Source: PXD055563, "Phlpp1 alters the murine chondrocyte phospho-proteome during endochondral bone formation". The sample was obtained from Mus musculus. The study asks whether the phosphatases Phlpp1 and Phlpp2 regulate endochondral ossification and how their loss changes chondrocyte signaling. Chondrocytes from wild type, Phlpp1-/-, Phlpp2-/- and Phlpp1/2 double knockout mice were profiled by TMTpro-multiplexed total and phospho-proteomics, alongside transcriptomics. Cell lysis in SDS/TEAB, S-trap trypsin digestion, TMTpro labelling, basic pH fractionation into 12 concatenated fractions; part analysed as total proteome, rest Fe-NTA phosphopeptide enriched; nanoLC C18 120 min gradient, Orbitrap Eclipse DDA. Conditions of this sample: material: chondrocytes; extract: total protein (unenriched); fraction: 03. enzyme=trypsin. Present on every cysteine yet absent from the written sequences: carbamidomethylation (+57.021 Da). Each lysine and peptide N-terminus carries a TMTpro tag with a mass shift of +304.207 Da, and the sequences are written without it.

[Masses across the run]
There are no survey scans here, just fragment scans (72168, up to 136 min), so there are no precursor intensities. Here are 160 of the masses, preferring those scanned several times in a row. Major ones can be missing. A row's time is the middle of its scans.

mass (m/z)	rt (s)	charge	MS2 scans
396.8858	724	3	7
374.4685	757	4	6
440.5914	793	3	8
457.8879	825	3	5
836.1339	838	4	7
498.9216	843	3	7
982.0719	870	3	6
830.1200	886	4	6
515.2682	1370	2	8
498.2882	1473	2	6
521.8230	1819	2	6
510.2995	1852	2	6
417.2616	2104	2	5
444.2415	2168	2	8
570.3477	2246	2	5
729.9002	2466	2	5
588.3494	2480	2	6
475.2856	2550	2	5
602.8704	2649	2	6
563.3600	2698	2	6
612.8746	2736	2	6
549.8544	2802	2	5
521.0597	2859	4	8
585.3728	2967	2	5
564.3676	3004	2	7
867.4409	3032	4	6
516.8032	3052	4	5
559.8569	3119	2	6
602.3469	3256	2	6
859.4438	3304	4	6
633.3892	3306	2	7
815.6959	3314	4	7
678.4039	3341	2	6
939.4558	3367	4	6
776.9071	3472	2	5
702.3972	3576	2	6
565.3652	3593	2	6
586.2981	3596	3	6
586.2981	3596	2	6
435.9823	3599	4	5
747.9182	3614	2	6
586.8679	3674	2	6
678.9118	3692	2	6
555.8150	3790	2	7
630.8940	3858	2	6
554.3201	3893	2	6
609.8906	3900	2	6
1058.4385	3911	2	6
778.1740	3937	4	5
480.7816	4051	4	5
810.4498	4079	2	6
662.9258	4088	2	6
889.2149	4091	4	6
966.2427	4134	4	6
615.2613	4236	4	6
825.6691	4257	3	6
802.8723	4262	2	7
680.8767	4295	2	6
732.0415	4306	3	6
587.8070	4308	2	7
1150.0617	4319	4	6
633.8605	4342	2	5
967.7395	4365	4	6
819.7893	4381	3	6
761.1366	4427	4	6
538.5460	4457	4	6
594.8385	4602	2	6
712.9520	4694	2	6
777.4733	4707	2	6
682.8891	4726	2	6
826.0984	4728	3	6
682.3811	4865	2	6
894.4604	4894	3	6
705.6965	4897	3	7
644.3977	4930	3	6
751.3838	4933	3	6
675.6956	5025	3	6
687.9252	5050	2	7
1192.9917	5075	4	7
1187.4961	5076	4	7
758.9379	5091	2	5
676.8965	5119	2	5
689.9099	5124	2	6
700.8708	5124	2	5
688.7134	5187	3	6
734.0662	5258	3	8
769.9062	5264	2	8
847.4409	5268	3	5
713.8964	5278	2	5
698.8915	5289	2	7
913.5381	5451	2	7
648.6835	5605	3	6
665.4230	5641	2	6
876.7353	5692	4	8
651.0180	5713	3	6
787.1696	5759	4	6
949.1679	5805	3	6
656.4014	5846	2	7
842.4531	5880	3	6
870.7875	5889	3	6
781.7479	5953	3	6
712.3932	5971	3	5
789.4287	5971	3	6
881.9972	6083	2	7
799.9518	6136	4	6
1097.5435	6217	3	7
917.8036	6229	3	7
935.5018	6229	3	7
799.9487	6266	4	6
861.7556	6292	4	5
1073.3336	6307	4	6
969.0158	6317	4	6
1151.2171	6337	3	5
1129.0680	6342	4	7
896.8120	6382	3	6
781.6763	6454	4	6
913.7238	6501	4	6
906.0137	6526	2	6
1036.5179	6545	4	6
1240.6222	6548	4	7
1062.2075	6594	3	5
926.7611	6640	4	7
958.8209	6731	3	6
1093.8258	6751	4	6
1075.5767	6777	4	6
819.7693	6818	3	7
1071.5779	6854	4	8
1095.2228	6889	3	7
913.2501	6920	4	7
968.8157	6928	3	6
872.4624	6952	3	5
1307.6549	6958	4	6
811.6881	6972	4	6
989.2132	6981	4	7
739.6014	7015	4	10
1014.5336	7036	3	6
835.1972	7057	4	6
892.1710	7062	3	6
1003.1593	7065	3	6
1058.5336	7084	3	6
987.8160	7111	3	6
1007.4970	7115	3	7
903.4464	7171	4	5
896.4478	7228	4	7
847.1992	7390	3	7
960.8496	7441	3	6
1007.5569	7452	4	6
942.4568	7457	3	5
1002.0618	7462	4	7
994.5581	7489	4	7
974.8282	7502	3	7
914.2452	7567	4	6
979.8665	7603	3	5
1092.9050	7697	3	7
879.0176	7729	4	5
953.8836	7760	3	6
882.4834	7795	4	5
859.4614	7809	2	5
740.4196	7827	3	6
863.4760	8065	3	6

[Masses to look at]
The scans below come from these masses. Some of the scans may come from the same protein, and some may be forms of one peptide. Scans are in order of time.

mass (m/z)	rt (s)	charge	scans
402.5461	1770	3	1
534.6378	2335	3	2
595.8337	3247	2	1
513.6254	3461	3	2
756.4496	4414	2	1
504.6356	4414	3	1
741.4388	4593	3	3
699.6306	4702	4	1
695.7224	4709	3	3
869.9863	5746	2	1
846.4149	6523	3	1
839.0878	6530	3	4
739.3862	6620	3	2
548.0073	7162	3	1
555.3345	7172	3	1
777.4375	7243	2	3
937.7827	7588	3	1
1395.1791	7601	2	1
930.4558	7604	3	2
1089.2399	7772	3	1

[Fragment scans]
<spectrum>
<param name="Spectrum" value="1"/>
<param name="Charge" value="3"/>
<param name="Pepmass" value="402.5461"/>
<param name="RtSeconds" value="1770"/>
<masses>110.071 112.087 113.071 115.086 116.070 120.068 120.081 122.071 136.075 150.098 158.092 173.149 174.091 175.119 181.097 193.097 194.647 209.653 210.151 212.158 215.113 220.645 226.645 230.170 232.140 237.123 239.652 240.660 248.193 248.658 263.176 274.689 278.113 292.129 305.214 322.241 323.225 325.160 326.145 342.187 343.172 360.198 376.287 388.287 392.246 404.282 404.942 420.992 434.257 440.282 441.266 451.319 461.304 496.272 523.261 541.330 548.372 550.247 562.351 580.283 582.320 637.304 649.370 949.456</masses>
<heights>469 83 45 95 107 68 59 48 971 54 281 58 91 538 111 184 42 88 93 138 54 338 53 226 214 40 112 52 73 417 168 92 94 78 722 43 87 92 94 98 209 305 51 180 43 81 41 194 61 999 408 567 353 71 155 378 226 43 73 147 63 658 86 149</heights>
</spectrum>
Identified fragments:
175.119: y(1) +R
232.140: y(2) +G
360.198: y(3) +Q
523.261: y(4) +Y
580.283: y(5) +G
637.304: y(6) +G
158.092: y(1)-NH3
215.113: y(2)-NH3
342.187: y(3)-H2O
343.172: y(3)-NH3
541.330: a(2)
278.113: internal-YGG
112.087: imm. R-NH3
136.075: imm. Y
305.214: whole tag
Rank 1: TYGGYQGR
Est. probability: 99%

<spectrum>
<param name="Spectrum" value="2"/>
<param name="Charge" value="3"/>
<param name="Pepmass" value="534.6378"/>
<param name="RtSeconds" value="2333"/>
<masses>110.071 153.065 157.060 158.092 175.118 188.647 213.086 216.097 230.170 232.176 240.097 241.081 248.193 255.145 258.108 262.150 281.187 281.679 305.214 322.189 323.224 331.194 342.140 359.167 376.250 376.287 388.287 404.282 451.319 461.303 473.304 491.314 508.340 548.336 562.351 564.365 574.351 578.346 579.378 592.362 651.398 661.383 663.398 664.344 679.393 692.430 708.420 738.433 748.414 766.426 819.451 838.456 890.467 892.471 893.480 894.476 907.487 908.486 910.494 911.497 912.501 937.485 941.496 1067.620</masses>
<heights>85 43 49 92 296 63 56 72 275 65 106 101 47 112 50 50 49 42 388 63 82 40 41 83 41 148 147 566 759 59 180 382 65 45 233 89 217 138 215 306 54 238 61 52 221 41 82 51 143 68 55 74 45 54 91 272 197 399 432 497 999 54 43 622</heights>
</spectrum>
Identified fragments:
451.319: y(1) +K
579.378: y(2) +Q
708.420: y(3) +E
404.282: b(1) +V
491.314: b(2) +S
592.362: b(3) +T
679.393: b(4) +S
766.426: b(5) +S
894.476: b(6) +Q
562.351: y(2)-NH3
281.679: y(2)-NH3 2+
819.451: y(4)-NH3
473.304: b(2)-H2O
574.351: b(3)-H2O
661.383: b(4)-H2O
748.414: b(5)-H2O
376.287: a(1)
564.365: a(3)
651.398: a(4)
738.433: a(5)
305.214: whole tag
Rank 1: VSTSSQEQK
Est. probability: 99%

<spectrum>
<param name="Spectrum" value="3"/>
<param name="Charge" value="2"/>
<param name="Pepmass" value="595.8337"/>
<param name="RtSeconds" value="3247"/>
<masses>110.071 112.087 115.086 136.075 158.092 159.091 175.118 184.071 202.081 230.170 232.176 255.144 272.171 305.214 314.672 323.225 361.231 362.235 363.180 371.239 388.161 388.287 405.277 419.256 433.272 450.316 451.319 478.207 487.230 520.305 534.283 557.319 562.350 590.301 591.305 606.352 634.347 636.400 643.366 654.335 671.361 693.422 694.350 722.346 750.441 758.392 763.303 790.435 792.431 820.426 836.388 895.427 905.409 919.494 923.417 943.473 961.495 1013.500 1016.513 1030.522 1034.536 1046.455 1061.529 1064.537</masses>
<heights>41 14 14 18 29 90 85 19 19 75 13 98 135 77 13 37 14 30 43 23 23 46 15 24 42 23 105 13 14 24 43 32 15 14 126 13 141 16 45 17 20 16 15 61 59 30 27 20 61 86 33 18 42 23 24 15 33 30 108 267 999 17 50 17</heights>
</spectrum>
Identified fragments:
175.118: y(1) +R
272.171: y(2) +P
371.239: y(3) +V
557.319: y(4) +W
671.361: y(5) +N
758.392: y(6) +S
433.272: b(1) +Q
520.305: b(2) +S
634.347: b(3) +N
820.426: b(4) +W
919.494: b(5) +V
158.092: y(1)-NH3
255.144: y(2)-NH3
654.335: y(5)-NH3
405.277: a(1)
606.352: a(3)
792.431: a(4)
388.161: internal-SNW
487.230: internal-SNWV
112.087: imm. R-NH3
159.091: imm. W
305.214: whole tag
Rank 1: QSNWVPR
Est. probability: 99%
Likely also present: GGDGMNSIGGGQK (3+), giving b(2) 419.256, y(1) 451.319, b(3) 534.283, b(4) 591.305, y(3) 636.400, y(4) 693.422, b(5) 722.346, y(5) 750.441, b(6) 836.388, b(7) 923.417

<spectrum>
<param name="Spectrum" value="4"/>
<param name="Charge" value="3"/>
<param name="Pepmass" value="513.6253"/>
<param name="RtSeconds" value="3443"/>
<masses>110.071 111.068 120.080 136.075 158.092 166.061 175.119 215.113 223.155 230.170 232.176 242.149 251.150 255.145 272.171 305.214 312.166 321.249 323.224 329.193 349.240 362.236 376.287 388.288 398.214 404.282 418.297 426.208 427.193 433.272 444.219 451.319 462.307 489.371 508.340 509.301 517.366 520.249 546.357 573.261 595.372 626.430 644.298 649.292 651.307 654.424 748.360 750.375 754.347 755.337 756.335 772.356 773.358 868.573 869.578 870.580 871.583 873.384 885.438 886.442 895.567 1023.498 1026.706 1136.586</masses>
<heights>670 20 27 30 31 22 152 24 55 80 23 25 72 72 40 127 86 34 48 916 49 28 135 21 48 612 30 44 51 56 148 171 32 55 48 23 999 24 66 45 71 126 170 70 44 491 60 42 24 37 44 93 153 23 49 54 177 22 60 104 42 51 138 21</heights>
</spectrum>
Identified fragments:
175.119: y(1) +R
272.171: y(2) +P
329.193: y(3) +G
444.219: y(4) +N(+0.98)
573.261: y(5) +E
644.298: y(6) +A
772.356: y(7) +Q
885.438: y(8) +I
404.282: b(1) +V
517.366: b(2) +I
654.424: b(3) +H
895.567: b(5) +IQ
158.092: y(1)-NH3
255.145: y(2)-NH3
312.166: y(3)-NH3
426.208: y(4)-H2O
427.193: y(4)-NH3
754.347: y(7)-H2O
755.337: y(7)-NH3
376.287: a(1)
489.371: a(2)
626.430: a(3)
223.155: internal-IH-CO
242.149: internal-IQ
251.150: internal-IH
110.071: imm. H
305.214: whole tag
Rank 1: VIHIQAEN(+0.98)GPR
Est. probability: 99%

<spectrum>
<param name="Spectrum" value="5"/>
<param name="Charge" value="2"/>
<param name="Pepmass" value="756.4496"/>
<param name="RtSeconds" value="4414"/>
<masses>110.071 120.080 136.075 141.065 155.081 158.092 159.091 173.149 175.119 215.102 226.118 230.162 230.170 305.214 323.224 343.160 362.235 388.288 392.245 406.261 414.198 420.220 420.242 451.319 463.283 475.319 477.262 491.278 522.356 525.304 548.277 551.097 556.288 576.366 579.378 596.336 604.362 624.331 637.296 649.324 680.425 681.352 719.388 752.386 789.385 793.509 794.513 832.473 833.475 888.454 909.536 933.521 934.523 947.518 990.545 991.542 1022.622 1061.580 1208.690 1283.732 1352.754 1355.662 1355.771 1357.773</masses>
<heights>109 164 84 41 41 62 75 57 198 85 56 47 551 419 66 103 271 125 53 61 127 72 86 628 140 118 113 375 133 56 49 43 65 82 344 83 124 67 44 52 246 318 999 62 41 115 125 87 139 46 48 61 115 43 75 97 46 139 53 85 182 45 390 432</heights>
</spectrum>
Identified fragments:
451.319: y(1) +K
522.356: y(2) +A
579.378: y(3) +G
680.425: y(4) +T
793.509: y(5) +L
362.235: b(1) +G
491.278: b(2) +E
604.362: b(3) +L
719.388: b(4) +D
832.473: b(5) +L
933.521: b(6) +T
990.545: b(7) +G
1061.580: b(8) +A
463.283: a(2)
576.366: a(3)
305.214: whole tag
Rank 1: GELDLTGAK
Est. probability: 99%

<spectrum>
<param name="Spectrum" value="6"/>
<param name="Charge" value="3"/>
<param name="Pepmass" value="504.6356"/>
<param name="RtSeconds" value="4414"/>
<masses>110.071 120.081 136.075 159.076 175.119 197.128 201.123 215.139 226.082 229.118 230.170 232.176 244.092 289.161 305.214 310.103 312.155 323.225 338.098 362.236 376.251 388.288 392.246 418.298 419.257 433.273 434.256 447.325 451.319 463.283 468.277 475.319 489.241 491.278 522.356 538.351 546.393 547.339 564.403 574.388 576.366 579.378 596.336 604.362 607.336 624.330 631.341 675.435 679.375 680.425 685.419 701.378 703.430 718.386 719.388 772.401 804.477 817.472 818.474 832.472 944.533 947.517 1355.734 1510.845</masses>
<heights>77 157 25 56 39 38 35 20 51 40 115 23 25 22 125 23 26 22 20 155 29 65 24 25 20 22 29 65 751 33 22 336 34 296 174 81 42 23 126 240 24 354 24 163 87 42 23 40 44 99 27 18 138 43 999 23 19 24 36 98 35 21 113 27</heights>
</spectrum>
Same neutral mass as scan 5, at another charge and at about the same time. Recurring here: that scan's b(2), b(3), b(4), b(5), y(1), y(2), y(3) and y(4).
Identified fragments:
451.319: y(1) +K
522.356: y(2) +A
579.378: y(3) +G
680.425: y(4) +T
362.236: b(1) +G
491.278: b(2) +E
604.362: b(3) +L
719.388: b(4) +D
832.472: b(5) +L
701.378: b(4)-H2O
463.283: a(2)
576.366: a(3)
804.477: a(5)
159.076: internal-TG
197.128: internal-LT-H2O
201.123: internal-LD-CO
215.139: internal-LT
229.118: internal-LD
305.214: whole tag
Rank 1: GELDLTGAK
Est. probability: 99%

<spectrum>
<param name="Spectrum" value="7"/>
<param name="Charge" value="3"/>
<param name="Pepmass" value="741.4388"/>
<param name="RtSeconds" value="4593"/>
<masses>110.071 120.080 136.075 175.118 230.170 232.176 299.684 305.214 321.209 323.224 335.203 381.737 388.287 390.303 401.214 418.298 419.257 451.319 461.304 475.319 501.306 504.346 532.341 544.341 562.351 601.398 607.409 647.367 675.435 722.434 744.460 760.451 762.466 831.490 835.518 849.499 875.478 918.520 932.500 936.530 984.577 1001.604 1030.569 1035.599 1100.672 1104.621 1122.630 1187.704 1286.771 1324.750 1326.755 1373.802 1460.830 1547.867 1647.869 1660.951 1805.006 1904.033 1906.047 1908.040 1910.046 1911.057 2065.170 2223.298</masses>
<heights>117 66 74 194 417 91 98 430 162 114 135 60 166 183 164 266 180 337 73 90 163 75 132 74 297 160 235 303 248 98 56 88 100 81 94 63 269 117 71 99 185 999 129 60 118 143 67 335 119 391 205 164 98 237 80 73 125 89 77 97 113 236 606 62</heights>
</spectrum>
Identified fragments:
175.118: y(1) +R
401.214: y(3) +PE
1001.604: y(6) +PAK
501.306: y(6) 2+
1100.672: y(7) +V
1187.704: y(8) +S
1286.771: y(9) +V
1373.802: y(10) +S
1460.830: y(11) +S
1547.867: y(12) +S
1660.951: y(13) +L
1805.006: y(15) +GS
418.298: b(1) +I
475.319: b(2) +G
562.351: b(3) +S
675.435: b(4) +L
762.466: b(5) +S
849.499: b(6) +S
936.530: b(7) +S
1035.599: b(8) +V
1122.630: b(9) +S
984.577: y(6)-NH3
544.341: b(3)-H2O
744.460: b(5)-H2O
831.490: b(6)-H2O
918.520: b(7)-H2O
1104.621: b(9)-H2O
390.303: a(1)
504.346: internal-AK
601.398: internal-PAK
305.214: whole tag
Rank 1: IGSLSSSVSVPAKPER
Est. probability: 99%

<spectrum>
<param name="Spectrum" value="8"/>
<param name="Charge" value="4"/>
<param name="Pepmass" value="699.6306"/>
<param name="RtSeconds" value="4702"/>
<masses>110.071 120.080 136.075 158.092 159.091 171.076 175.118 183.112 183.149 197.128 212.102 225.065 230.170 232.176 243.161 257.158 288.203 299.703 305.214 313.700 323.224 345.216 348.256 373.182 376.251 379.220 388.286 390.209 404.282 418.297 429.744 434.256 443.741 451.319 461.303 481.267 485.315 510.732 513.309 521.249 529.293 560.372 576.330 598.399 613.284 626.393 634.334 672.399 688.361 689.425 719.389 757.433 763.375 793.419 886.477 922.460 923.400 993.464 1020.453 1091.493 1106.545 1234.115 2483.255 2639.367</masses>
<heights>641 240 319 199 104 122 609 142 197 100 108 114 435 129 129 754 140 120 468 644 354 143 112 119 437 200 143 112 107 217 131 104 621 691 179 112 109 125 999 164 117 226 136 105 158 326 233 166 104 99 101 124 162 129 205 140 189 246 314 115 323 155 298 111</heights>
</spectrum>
Identified fragments:
175.118: y(1) +R
390.209: y(4) +SGA
521.249: y(5) +M
634.334: y(6) +I
763.375: y(7) +E
993.464: y(9) +TE
1106.545: y(10) +I
418.297: b(1) +I
689.425: b(3) +RD
345.216: b(3) 2+
158.092: y(1)-NH3
373.182: y(4)-NH3
672.399: b(3)-NH3
305.214: whole tag
Rank 1: IRDPNQGGKDITEEIMSGAR
Est. probability: 90%

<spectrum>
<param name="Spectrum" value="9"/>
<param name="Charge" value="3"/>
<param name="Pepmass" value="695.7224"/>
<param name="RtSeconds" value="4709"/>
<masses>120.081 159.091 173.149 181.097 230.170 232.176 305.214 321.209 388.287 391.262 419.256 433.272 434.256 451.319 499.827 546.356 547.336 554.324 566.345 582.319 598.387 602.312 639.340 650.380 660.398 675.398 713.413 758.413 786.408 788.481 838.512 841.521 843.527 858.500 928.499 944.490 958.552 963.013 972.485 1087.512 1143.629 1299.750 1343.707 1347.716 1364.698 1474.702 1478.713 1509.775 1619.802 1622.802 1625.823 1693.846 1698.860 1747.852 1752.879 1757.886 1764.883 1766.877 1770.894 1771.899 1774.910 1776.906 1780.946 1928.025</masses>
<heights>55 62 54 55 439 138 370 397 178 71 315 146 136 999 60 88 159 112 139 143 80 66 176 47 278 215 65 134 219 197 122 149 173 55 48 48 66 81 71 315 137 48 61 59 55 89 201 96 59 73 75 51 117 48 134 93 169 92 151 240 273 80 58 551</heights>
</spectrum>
Identified fragments:
451.319: y(1) +K
566.345: y(2) +D
499.827: y(3) 2+ +K
1299.750: y(5) +WD
650.380: y(5) 2+
419.256: b(1) +N
582.319: b(2) +Y
639.340: b(3) +G
786.408: b(4) +F
972.485: b(5) +W
1087.512: b(6) +D
391.262: a(1)
554.324: a(2)
758.413: a(4)
944.490: a(5)
120.081: imm. F
159.091: imm. W
305.214: whole tag
Rank 1: NYGFWDKDK
Est. probability: 99%

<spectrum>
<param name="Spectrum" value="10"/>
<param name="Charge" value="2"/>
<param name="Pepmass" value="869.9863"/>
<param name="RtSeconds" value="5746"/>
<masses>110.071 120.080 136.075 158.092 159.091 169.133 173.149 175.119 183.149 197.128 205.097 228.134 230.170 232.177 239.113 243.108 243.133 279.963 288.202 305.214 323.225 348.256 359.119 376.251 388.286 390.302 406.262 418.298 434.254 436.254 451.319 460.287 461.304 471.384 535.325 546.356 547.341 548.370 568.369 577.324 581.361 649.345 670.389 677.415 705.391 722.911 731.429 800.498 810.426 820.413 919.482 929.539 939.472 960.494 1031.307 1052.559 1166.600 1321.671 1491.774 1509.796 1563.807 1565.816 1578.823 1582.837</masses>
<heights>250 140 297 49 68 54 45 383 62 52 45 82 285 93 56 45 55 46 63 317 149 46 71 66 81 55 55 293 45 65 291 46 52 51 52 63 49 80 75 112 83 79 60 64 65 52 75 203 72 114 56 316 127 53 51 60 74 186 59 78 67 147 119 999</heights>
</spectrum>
Identified fragments:
175.119: y(1) +R
288.202: y(2) +L
460.287: y(4) +AT
800.498: y(7) +INI
929.539: y(8) +E
1321.671: y(11) +YND
418.298: b(1) +L
581.361: b(2) +Y
810.426: b(4) +ND
939.472: b(5) +E
1052.559: b(6) +I
1166.600: b(7) +N
158.092: y(1)-NH3
670.389: y(6)-NH3
390.302: a(1)
359.119: internal-NDE
136.075: imm. Y
305.214: whole tag
Rank 1: LYNDEINIATLR
Est. probability: 99%

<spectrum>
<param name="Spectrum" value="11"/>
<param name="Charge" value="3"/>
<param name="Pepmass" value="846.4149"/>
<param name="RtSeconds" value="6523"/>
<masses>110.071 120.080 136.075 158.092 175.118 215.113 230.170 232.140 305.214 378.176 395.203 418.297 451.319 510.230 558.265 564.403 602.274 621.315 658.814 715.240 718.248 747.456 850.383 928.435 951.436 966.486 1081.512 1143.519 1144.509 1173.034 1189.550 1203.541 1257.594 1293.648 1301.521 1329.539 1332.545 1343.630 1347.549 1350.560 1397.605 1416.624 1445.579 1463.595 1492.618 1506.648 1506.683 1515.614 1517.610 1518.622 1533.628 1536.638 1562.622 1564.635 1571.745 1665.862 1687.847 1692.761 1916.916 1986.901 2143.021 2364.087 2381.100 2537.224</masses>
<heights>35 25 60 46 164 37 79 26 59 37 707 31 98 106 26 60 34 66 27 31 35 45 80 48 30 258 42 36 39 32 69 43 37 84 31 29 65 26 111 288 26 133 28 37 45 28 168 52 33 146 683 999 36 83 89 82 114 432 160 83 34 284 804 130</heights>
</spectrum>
Identified fragments: none
Rank 1: no reliable match

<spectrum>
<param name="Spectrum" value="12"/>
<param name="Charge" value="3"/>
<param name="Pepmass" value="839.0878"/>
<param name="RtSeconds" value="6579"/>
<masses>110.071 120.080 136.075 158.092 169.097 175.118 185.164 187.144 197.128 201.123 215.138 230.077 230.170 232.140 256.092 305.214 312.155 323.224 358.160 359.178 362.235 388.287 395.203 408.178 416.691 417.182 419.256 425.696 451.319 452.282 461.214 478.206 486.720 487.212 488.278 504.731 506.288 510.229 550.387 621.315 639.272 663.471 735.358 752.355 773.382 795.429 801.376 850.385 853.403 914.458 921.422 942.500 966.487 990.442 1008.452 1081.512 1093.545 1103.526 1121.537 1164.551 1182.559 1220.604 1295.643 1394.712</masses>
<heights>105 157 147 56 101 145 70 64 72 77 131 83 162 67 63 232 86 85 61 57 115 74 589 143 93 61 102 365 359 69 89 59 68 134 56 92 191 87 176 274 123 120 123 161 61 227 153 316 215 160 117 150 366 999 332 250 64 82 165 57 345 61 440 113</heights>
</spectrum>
Identified fragments:
175.118: y(1) +R
232.140: y(2) +G
395.203: y(3) +Y
510.229: y(4) +D
639.272: y(5) +E
752.355: y(6) +L
853.403: y(7) +T
966.487: y(8) +L
1081.512: y(9) +D
1182.559: y(10) +T
1295.643: y(11) +I
1394.712: y(12) +V
362.235: b(1) +G
419.256: b(2) +G
506.288: b(3) +S
621.315: b(4) +D
735.358: b(5) +N
850.385: b(6) +D
921.422: b(7) +A
1008.452: b(8) +S
1121.537: b(9) +L
1220.604: b(10) +V
158.092: y(1)-NH3
1164.551: y(10)-H2O
488.278: b(3)-H2O
990.442: b(8)-H2O
1103.526: b(9)-H2O
1093.545: a(9)
187.144: internal-IT-CO
197.128: internal-IT-H2O
201.123: internal-SL
215.138: internal-IT
230.077: internal-DN
358.160: internal-LED
136.075: imm. Y
305.214: whole tag
Rank 1: GGSDNDASLVITDLTLEDYGR
Est. probability: 99%

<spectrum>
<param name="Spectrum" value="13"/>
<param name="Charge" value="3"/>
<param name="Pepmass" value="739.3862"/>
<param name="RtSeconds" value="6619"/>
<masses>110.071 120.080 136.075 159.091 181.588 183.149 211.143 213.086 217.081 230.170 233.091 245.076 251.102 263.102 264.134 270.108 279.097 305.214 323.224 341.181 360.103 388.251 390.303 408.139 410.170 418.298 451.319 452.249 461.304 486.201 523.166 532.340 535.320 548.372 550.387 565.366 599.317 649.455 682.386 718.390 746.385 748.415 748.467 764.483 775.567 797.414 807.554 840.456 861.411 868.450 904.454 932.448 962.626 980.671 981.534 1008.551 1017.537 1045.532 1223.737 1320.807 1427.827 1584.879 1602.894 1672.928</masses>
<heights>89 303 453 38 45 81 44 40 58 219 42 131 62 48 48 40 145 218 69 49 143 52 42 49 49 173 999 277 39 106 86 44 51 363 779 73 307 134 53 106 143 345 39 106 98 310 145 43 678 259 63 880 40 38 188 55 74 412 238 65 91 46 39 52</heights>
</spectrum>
Identified fragments:
451.319: y(1) +K
550.387: y(2) +V
649.455: y(3) +V
764.483: y(4) +D
1008.551: y(6) +DE
452.249: b(1) +M(+15.99)
599.317: b(2) +F
746.385: b(3) +F
861.411: b(4) +D
932.448: b(5) +A
1045.532: b(6) +L
535.320: b(2)-CH4SO
682.386: b(3)-CH4SO
797.414: b(4)-CH4SO
868.450: b(5)-CH4SO
981.534: b(6)-CH4SO
718.390: a(3)
904.454: a(5)
1017.537: a(6)
217.081: internal-DE-CO
245.076: internal-DE
251.102: internal-YD-CO
263.102: internal-FD
279.097: internal-YD
360.103: internal-DED
408.139: internal-YDE
410.170: internal-FFD
523.166: internal-YDED
120.080: imm. F
136.075: imm. Y
305.214: whole tag
Rank 1: M(+15.99)FFDALYDEDVVK
Est. probability: 99%

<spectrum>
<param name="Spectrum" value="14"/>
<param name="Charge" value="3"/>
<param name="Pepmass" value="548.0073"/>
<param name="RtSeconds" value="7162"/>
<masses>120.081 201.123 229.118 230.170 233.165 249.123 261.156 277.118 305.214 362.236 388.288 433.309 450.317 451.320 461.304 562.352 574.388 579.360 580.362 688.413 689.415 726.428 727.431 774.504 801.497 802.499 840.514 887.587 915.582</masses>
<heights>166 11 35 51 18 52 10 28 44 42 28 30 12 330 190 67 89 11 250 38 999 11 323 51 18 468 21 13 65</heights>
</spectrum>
Identified fragments:
451.320: y(1) +K
580.362: y(2) +E
727.431: y(3) +F
840.514: y(4) +I
362.236: b(1) +G
461.304: b(2) +V
574.388: b(3) +I
689.415: b(4) +D
802.499: b(5) +L
915.582: b(6) +I
562.352: y(2)-H2O
433.309: a(2)
774.504: a(5)
887.587: a(6)
201.123: internal-ID-CO
229.118: internal-ID
249.123: internal-FE-CO
277.118: internal-FE
120.081: imm. F
305.214: whole tag
Rank 1: GVIDLIFEK
Est. probability: 99%

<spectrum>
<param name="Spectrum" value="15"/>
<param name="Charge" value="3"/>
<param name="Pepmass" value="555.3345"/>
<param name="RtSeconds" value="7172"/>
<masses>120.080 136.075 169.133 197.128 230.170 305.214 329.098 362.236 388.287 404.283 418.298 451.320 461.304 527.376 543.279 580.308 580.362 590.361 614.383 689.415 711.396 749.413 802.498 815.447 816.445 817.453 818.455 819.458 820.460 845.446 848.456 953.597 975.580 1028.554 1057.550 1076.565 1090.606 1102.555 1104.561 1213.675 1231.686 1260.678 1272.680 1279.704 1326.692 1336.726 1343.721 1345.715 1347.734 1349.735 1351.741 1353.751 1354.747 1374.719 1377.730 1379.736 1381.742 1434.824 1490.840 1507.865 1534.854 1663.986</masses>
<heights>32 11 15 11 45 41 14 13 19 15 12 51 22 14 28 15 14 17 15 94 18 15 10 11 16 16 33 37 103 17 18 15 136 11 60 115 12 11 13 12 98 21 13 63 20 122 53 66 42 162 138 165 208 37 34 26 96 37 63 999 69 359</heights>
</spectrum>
Identified fragments:
451.320: y(1) +K
749.413: y(3) +FE(+21.98)
975.580: y(5) +LI
1090.606: y(6) +D
362.236: b(1) +G
461.304: b(2) +V
689.415: b(4) +ID
802.498: b(5) +L
1213.675: b(8) +IFE(+21.98)
1663.986: parent
120.080: imm. F
305.214: whole tag
Rank 1: GVIDLIFEK + a sodium ion in place of a proton (+21.982 Da) (site open)
Est. probability: 40%

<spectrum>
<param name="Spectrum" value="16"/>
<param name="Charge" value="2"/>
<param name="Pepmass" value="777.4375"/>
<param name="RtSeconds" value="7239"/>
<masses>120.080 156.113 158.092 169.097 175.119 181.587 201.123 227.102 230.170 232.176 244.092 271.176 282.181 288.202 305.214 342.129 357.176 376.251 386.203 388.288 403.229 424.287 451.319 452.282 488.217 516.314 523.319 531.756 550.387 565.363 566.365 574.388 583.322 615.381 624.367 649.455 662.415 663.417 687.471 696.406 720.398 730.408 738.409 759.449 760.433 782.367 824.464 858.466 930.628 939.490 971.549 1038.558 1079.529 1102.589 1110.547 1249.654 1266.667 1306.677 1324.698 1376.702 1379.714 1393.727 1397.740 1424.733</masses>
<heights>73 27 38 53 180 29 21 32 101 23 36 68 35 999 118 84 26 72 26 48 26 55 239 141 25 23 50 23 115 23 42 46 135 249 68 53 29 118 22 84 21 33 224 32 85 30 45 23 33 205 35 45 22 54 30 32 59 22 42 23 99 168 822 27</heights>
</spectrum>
Identified fragments:
175.119: y(1) +R
288.202: y(2) +L
403.229: y(3) +D
516.314: y(4) +L
615.381: y(5) +V
730.408: y(6) +D
858.466: y(7) +Q
971.549: y(8) +L
1102.589: y(9) +M
452.282: b(1) +F
583.322: b(2) +M
696.406: b(3) +L
824.464: b(4) +Q
939.490: b(5) +D
1038.558: b(6) +V
1266.667: b(8) +LD
158.092: y(1)-NH3
271.176: y(2)-NH3
386.203: y(3)-NH3
424.287: a(1)
244.092: internal-QD
357.176: internal-LQD
488.217: internal-MLQD
120.080: imm. F
305.214: whole tag
Rank 1: FMLQDVLDLR
Est. probability: 60%
Other candidates: FMLQDVIDLR [40%]
Likely also present: AFTNPEDACSFITSANFPALVVK (4+), giving y(1) 451.319, b(2) 523.319, y(2) 550.387, b(3) 624.367, y(3) 649.455, b(4) 738.409, y(6) 930.628, b(7) 1079.529

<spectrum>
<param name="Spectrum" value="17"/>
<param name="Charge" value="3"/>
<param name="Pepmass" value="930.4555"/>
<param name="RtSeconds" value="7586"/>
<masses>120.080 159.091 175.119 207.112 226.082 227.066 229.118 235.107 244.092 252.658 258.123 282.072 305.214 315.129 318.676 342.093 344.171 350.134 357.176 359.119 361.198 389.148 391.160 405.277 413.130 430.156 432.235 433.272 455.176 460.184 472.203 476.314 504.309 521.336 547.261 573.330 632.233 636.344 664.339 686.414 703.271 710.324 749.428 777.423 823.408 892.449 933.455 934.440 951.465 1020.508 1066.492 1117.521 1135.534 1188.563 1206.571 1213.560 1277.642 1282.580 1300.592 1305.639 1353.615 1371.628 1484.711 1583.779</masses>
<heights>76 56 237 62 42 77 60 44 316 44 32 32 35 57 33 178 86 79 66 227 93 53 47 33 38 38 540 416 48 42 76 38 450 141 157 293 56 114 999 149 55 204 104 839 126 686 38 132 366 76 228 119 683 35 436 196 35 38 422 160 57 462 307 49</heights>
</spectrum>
Identified fragments:
175.119: y(1) +R
361.198: y(2) +W
432.235: y(3) +A
547.261: y(4) +D
710.324: y(5) +Y
823.408: y(6) +L
951.465: y(7) +Q
1066.492: y(8) +D
1213.560: y(9) +F
1300.592: y(10) +S
1371.628: y(11) +A
1484.711: y(12) +I
1583.779: y(13) +V
433.272: b(1) +Q
504.309: b(2) +A
664.339: b(3) +C
777.423: b(4) +L
892.449: b(5) +D
1020.508: b(6) +Q
1135.534: b(7) +D
1206.571: b(8) +A
1305.639: b(9) +V
344.171: y(2)-NH3
933.455: y(7)-H2O
934.440: y(7)-NH3
1282.580: y(10)-H2O
1353.615: y(11)-H2O
1117.521: b(7)-H2O
1188.563: b(8)-H2O
405.277: a(1)
476.314: a(2)
636.344: a(3)
749.428: a(4)
1277.642: a(9)
207.112: internal-SF-CO
229.118: internal-LD
235.107: internal-SF
244.092: internal-DQ
258.123: internal-AW
315.129: internal-QDA
350.134: internal-SFD
357.176: internal-LDQ
359.119: internal-DQD
389.148: internal-CLD
391.160: internal-FDQ
430.156: internal-DQDA
460.184: internal-ACLD
472.203: internal-LDQD
120.080: imm. F
159.091: imm. W
305.214: whole tag
Rank 1: QACLDQDAVIASFDQLYDAWR
Est. probability: 99%

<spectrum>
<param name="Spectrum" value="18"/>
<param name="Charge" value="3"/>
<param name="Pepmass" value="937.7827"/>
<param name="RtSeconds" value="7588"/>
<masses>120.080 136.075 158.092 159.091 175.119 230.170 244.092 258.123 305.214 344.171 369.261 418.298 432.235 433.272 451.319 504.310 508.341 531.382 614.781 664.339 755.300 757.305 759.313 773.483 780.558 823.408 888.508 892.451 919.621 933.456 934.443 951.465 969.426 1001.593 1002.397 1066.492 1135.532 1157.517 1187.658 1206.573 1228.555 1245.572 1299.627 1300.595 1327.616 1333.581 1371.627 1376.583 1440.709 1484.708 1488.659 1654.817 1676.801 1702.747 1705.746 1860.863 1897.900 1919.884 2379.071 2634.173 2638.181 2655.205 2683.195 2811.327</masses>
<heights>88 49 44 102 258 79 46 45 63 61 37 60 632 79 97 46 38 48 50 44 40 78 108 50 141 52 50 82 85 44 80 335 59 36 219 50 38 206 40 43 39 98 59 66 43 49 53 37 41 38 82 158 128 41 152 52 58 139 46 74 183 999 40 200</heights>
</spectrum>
Compared with scan 17, the neutral mass is about 21.98 Da heavier. Recurring here: that scan's y(1), y(3), y(6), y(7), y(8), y(10), y(11) and y(12). Moved by the same mass: that scan's b(7) to 1157.517, b(8) to 1228.555, b(9) to 1327.616.
Identified fragments:
175.119: y(1) +R
432.235: y(3) +AW
823.408: y(6) +LYD
951.465: y(7) +Q
1066.492: y(8) +D
1300.595: y(10) +SF
1371.627: y(11) +A
1484.708: y(12) +I
1654.817: y(14) +AV
1919.884: y(16) +QD(+21.98)
2379.071: y(20)
433.272: b(1) +Q
504.310: b(2) +A
664.339: b(3) +C
892.451: b(5) +LD
1157.517: b(7) +QD(+21.98)
1228.555: b(8) +A
1327.616: b(9) +V
1440.709: b(10) +I
1860.863: b(14)
158.092: y(1)-NH3
344.171: y(2)-NH3
933.456: y(7)-H2O
934.443: y(7)-NH3
1299.627: a(9)
2811.327: parent
244.092: internal-DQ
258.123: internal-AW
120.080: imm. F
136.075: imm. Y
159.091: imm. W
305.214: whole tag
Rank 1: QACLDQDAVIASFDQLYDAWR and a sodium ion in place of a proton (+21.982 Da), position not fixed by the fragments
Est. probability: 90%

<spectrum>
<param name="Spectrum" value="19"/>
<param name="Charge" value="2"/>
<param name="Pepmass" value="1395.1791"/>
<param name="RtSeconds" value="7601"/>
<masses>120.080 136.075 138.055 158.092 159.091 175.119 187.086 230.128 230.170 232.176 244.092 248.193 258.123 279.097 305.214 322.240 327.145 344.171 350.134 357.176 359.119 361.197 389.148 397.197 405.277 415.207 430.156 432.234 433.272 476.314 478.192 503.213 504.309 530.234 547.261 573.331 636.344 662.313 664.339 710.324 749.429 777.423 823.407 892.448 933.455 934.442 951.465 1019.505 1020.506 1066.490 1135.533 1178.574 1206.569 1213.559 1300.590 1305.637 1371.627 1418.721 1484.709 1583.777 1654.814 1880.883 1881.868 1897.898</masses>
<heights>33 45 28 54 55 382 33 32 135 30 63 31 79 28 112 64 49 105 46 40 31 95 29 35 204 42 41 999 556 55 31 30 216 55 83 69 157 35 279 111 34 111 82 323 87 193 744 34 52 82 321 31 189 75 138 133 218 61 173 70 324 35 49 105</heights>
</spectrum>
Same neutral mass as scan 17, in a different charge state and at about the same time. The peaks in common include scan 17's y(6), y(7), y(8), y(9), y(10), y(11), y(12) and y(13).
Identified fragments:
175.119: y(1) +R
361.197: y(2) +W
432.234: y(3) +A
547.261: y(4) +D
710.324: y(5) +Y
823.407: y(6) +L
951.465: y(7) +Q
1066.490: y(8) +D
1213.559: y(9) +F
1300.590: y(10) +S
1371.627: y(11) +A
1484.709: y(12) +I
1583.777: y(13) +V
1654.814: y(14) +A
1897.898: y(16) +QD
433.272: b(1) +Q
504.309: b(2) +A
664.339: b(3) +C
777.423: b(4) +L
892.448: b(5) +D
1020.506: b(6) +Q
1135.533: b(7) +D
1206.569: b(8) +A
1305.637: b(9) +V
1418.721: b(10) +I
158.092: y(1)-NH3
344.171: y(2)-NH3
415.207: y(3)-NH3
530.234: y(4)-NH3
933.455: y(7)-H2O
934.442: y(7)-NH3
1880.883: y(16)-NH3
405.277: a(1)
476.314: a(2)
636.344: a(3)
749.429: a(4)
1178.574: a(8)
230.128: internal-AW-CO
244.092: internal-DQ
258.123: internal-AW
279.097: internal-YD
350.134: internal-SFD
357.176: internal-LDQ
359.119: internal-DQD
389.148: internal-CLD
430.156: internal-DQDA
478.192: internal-SFDQ
120.080: imm. F
136.075: imm. Y
159.091: imm. W
305.214: whole tag
Rank 1: QACLDQDAVIASFDQLYDAWR
Est. probability: 99%

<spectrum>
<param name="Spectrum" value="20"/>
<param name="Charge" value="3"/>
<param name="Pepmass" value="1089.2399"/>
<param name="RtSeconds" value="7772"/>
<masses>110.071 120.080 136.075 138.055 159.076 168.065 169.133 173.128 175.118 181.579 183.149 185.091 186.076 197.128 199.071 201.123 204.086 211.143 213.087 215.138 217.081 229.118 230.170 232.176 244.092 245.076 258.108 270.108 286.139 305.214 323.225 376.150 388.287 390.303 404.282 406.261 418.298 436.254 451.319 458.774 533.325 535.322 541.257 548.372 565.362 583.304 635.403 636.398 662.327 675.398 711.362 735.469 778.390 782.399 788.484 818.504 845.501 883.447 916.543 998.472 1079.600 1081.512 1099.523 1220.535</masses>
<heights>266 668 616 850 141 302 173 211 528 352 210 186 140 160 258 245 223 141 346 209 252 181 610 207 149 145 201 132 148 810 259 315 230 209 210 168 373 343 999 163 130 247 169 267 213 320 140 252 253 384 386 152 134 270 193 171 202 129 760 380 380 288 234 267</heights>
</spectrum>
Identified fragments:
451.319: y(1) +K
565.362: y(2) +N
636.398: y(3) +A
735.469: y(4) +V
418.298: b(1) +L
675.398: b(3) +QE
788.484: b(4) +L
845.501: b(5) +G
916.543: b(6) +A
1079.600: b(7) +Y
390.303: a(1)
376.150: internal-PDY
136.075: imm. Y
305.214: whole tag
Rank 1: LQELGAYVDEELPDYIM(+15.99)VMVANK isolated at M+1
Est. probability: 55%
Other candidates: LQELGAYVDEELPDYIMVM(+15.99)VANK isolated at M+1 [35%]

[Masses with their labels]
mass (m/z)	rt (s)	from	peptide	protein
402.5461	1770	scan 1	TYGGYQGR	Hapln1
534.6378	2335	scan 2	VSTSSQEQK	Zc3h14
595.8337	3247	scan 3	QSNWVPR	Eif4g1
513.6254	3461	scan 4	VIHIQAEN(+0.98)GPR	Hapln1
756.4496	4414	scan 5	GELDLTGAK	Gtf2f2
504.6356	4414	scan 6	GELDLTGAK	Gtf2f2
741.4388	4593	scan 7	IGSLSSSVSVPAKPER	Zc3h14
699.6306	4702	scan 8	IRDPNQGGKDITEEIMSGAR	Eif4g1
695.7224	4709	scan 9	NYGFWDKDK	Hapln1
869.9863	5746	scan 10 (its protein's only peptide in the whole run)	LYNDEINIATLR	Akap11 (rests on one peptide)
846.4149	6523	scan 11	not assigned	-
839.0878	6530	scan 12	GGSDNDASLVITDLTLEDYGR	Hapln1
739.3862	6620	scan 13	M(+15.99)FFDALYDEDVVK	Eif4g1
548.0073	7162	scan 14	GVIDLIFEK	Eif4g1
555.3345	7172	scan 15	GVIDLIFEK plus a sodium ion in place of a proton (+21.982 Da), site not determined (only a guess)	Eif4g1, if the peptide is right
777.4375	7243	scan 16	FMLQDVLDLR (I or L uncertain)	Eif4g1 (or a close relative)
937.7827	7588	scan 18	QACLDQDAVIASFDQLYDAWR and a sodium ion in place of a proton (+21.982 Da), position not fixed by the fragments	Hapln1
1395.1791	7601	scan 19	QACLDQDAVIASFDQLYDAWR	Hapln1
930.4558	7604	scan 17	QACLDQDAVIASFDQLYDAWR	Hapln1
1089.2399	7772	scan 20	LQELGAYVDEELPDYIM(+15.99)VMVANK isolated at M+1 (site uncertain)	Zc3h14

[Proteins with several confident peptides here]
- Scans 1, 4, 9, 12, 17, 18 and 19: 5 peptides of Hyaluronan and proteoglycan link protein 1 (Hapln1, Q9QUP5). These scans cover residues 31-41, 106-113, 118-138, 181-201 and 239-247 of its 356 residues.
- Scans 2, 7 and 20: 3 peptides of Zinc finger CCCH domain-containing protein 14 (Zc3h14, Q8BJ05). These scans cover residues 19-41, 131-139 and 325-340 of its 735 residues.
- Scans 3, 8, 13, 14 and 16: 5 peptides of Eukaryotic translation initiation factor 4 gamma 1 (Eif4g1, Q6NZJ6). These scans cover residues 189-208, 800-808, 981-997 and 1544-1556 of its 1600 residues. 1 of the peptides could also come from a close relative. Scan 15 may belong here too.